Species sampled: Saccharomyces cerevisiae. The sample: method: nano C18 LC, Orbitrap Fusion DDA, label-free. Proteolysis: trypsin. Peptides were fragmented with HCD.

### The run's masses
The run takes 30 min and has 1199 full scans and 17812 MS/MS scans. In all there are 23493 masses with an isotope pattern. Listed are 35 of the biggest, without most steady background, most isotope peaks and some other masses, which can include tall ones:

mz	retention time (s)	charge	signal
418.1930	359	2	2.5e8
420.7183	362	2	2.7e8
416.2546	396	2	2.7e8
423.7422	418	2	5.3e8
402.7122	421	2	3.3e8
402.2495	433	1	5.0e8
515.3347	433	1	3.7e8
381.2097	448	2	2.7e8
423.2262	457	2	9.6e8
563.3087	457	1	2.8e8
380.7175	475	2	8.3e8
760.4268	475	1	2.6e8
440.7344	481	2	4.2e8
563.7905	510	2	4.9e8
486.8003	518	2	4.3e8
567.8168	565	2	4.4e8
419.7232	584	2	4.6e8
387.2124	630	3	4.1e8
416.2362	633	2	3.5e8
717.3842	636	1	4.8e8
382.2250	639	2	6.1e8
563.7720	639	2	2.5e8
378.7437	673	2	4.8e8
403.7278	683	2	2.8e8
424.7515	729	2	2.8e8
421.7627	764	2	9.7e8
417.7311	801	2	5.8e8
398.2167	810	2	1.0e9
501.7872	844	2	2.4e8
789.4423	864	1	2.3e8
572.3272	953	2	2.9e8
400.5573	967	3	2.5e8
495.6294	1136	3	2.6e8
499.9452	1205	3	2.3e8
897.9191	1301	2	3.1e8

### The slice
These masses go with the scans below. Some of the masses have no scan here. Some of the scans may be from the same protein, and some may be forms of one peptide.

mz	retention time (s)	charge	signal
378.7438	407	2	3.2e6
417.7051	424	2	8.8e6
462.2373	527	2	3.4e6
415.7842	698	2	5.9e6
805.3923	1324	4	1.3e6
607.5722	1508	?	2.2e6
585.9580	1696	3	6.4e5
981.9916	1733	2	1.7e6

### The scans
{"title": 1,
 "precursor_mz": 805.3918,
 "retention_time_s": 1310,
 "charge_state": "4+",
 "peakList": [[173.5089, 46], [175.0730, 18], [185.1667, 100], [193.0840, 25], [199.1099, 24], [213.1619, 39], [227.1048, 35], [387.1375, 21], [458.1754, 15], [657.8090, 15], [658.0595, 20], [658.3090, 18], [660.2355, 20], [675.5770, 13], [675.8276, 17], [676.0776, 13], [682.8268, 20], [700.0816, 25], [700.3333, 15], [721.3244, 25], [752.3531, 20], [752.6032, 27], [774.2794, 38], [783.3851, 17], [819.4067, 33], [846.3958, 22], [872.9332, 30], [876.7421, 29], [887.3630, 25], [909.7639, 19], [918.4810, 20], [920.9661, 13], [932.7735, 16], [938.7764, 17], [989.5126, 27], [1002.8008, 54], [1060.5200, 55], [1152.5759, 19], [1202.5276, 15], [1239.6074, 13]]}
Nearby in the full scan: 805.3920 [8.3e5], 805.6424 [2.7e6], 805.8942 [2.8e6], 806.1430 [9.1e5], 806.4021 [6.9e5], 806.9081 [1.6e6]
Fragment ions:
ion	m/z
y2-18	175.0730
a2	185.1667
y2	193.0840
b2	213.1619
internal PEC(cam)	387.1375
internal PEC(cam)A	458.1754
y13^2+	658.3090
internal PEC(cam)ASD	660.2355
y28^4+	752.3531
y28^4+ 13C	752.6032
y15^2+	783.3851
y28^3+	1002.8008
y20^2+	1060.5200
y12	1202.5276
Plausible peptides:
1. VLPEC(cam)ASDNLPVDKDIHINWTGHGGNVSSS [60%]
From: 6-phosphogluconate dehydrogenase, decarboxylating 1 (GND1, P38720), if the peptide is right

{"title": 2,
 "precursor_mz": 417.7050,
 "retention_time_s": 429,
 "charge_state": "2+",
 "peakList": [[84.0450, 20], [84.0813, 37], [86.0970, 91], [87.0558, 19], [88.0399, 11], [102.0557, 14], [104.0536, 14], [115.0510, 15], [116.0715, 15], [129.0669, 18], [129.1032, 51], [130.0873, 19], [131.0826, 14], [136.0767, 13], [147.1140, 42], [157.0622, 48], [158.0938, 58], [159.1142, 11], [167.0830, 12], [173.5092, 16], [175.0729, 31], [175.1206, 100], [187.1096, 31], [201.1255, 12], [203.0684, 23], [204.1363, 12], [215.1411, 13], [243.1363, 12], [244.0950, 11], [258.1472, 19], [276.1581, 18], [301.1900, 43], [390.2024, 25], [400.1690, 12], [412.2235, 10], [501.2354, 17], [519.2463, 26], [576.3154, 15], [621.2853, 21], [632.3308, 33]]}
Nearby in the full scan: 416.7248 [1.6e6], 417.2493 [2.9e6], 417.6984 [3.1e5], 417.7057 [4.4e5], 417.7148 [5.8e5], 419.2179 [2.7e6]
Fragment ions: no assignments
Plausible peptides: unknown

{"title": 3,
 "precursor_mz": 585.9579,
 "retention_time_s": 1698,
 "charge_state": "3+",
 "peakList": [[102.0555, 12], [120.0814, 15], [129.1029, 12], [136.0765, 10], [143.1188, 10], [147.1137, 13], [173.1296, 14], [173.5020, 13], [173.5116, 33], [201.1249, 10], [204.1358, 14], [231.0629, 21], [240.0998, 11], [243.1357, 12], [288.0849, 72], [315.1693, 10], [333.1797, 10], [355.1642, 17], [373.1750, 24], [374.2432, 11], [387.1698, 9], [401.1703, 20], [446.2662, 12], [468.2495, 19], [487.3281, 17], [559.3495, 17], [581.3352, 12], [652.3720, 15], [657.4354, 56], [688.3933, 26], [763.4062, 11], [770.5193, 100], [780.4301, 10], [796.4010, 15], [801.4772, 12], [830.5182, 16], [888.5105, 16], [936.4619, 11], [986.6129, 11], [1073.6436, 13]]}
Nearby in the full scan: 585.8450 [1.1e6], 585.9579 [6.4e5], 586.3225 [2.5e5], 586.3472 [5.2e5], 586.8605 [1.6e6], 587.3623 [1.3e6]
Fragment ions:
ion	m/z
a1	102.0555
immonium F	120.0814
y1-18	129.1029
immonium Y	136.0765
y1	147.1137
b2-18	240.0998
b3-18	387.1698
y4	468.2495
y5	581.3352
y6	652.3720
y7-17	763.4062
y7	780.4301
Plausible peptides:
1. EQFVDDLEQALYASK [90%]
From: 6-phosphogluconate dehydrogenase, decarboxylating 1 (GND1, P38720)
Looks chimeric with: DDGILAVLNIK/2 at m/z 585.84, with b2 231.0629, b3 288.0849, y3 374.2432, b4 401.1703, y4 487.3281, y6 657.4354, y7 770.5193

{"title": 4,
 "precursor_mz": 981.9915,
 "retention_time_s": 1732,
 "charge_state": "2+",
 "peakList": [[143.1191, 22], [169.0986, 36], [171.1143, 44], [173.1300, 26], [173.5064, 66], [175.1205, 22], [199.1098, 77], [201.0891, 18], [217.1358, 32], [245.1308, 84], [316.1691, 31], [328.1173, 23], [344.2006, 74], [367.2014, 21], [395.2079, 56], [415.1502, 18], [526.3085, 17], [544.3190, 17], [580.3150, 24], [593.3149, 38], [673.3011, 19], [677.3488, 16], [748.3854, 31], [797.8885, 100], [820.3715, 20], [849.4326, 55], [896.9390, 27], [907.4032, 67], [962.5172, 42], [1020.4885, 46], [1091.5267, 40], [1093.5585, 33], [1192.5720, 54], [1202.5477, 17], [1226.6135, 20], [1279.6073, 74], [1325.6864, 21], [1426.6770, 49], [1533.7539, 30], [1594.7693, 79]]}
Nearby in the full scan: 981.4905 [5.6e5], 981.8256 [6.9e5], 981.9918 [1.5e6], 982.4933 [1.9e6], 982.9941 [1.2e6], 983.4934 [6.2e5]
Fragment ions:
ion	m/z
a2	143.1191
internal PA	169.0986
b2	171.1143
y1	175.1205
internal PT	199.1098
internal PAF	316.1691
internal PTPA	367.2014
y3	395.2079
y5	673.3011
y14^2+	797.8885
y6	820.3715
y16^2+	896.9390
y7	907.4032
y8	1020.4885
y9	1091.5267
y10	1192.5720
y11	1279.6073
y12	1426.6770
y14	1594.7693
Plausible peptides:
1. GIPTPAFSTALSFYDGYR [99%]
From: 6-phosphogluconate dehydrogenase, decarboxylating 1 (GND1, P38720)

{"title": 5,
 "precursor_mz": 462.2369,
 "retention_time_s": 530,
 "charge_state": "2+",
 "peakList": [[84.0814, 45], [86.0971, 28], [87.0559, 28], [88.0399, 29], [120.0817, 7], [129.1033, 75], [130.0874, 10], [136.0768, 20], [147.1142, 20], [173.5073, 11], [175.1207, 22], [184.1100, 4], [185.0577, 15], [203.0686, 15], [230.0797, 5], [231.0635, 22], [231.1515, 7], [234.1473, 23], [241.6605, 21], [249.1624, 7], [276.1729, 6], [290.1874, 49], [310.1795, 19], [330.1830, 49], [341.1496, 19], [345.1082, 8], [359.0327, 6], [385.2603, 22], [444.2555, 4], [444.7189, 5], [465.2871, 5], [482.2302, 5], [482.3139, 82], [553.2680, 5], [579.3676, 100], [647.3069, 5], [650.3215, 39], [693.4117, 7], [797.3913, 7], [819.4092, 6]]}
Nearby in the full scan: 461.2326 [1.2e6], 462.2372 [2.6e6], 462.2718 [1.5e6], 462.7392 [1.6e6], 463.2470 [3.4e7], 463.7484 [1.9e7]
Fragment ions:
ion	m/z
immonium L/I	86.0971
immonium N	87.0559
a1	88.0399
y1	175.1207
a2	203.0686
internal DN	230.0797
b2	231.0635
y4^2+	241.6605
y5^2+	290.1874
b3	345.1082
y3	385.2603
y4-17	465.2871
y4	482.3139
y5	579.3676
y6	693.4117
Plausible peptides:
1. DDNPPPIR [99%]
From: Serine/arginine (SR)-type shuttling mRNA binding protein NPL3 (NPL3, Q01560)

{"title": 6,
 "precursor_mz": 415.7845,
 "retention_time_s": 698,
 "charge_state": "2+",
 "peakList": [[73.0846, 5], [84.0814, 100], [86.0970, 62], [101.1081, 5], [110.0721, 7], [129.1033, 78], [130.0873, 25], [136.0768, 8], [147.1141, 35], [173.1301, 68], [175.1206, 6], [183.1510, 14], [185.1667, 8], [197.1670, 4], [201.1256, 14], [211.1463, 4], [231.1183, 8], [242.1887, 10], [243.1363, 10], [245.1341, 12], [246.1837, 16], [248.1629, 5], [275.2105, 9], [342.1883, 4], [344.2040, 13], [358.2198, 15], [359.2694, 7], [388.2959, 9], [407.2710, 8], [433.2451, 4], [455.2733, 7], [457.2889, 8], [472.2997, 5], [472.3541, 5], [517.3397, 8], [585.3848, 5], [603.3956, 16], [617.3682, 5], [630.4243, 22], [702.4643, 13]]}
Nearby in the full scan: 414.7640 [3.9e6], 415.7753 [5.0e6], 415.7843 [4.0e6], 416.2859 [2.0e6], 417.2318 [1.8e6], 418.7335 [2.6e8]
Fragment ions:
ion	m/z
immonium K-17	84.0814
immonium L/I	86.0970
a1	101.1081
y1-18	129.1033
y1-17	130.0873
y1	147.1141
b2-17	211.1463
y2	246.1837
b3-17	342.1883
internal VML	344.2040
internal MLL	358.2198
y3	359.2694
prec-17^2+	407.2710
b4-17	455.2733
internal VMLL	457.2889
b4	472.2997
y4	472.3541
b5	585.3848
y5	603.3956
y6	702.4643
Plausible peptides:
1. KVMLLVK [99%]
From: 6-phosphogluconate dehydrogenase, decarboxylating 1 (GND1, P38720)

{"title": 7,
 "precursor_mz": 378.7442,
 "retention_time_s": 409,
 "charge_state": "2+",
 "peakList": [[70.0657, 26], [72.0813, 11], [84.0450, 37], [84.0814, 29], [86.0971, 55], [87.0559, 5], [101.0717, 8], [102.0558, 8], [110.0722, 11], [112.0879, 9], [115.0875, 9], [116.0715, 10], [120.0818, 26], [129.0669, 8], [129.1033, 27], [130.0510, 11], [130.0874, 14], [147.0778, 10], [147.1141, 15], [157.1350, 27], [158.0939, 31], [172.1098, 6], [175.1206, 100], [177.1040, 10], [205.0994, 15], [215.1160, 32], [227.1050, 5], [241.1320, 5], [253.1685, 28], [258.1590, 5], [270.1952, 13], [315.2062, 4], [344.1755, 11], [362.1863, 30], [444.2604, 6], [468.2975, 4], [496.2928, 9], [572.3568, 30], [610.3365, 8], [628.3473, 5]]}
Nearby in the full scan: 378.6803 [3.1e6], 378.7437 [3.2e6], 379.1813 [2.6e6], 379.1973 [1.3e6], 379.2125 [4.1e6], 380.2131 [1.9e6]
Fragment ions:
ion	m/z
immonium P	70.0657
immonium K-17	84.0814
immonium L/I	86.0971
immonium R-17	112.0879
y1-18	129.1033
y1-17	130.0874
y1	147.1141
a2	157.1350
y3	315.2062
y5	572.3568
Plausible peptides:
1. AITRPAK [95%]
From: Heat shock protein 60, mitochondrial (HSP60, P19882)

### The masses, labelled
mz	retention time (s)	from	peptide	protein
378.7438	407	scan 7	AITRPAK	HSP60
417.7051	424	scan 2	unknown	-
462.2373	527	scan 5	DDNPPPIR	NPL3
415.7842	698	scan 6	KVMLLVK	GND1
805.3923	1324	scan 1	VLPEC(cam)ASDNLPVDKDIHINWTGHGGNVSSS (uncertain)	GND1, if the peptide is right
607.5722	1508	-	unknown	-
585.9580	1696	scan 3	EQFVDDLEQALYASK	GND1
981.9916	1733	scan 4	GIPTPAFSTALSFYDGYR	GND1

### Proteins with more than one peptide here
- Scans 3, 4 and 6: 3 peptides of 6-phosphogluconate dehydrogenase, decarboxylating 1 (GND1, P38720). These scans cover residues 69-75, 316-330 and 416-433 of its 489 residues. Scan 1 may belong here too.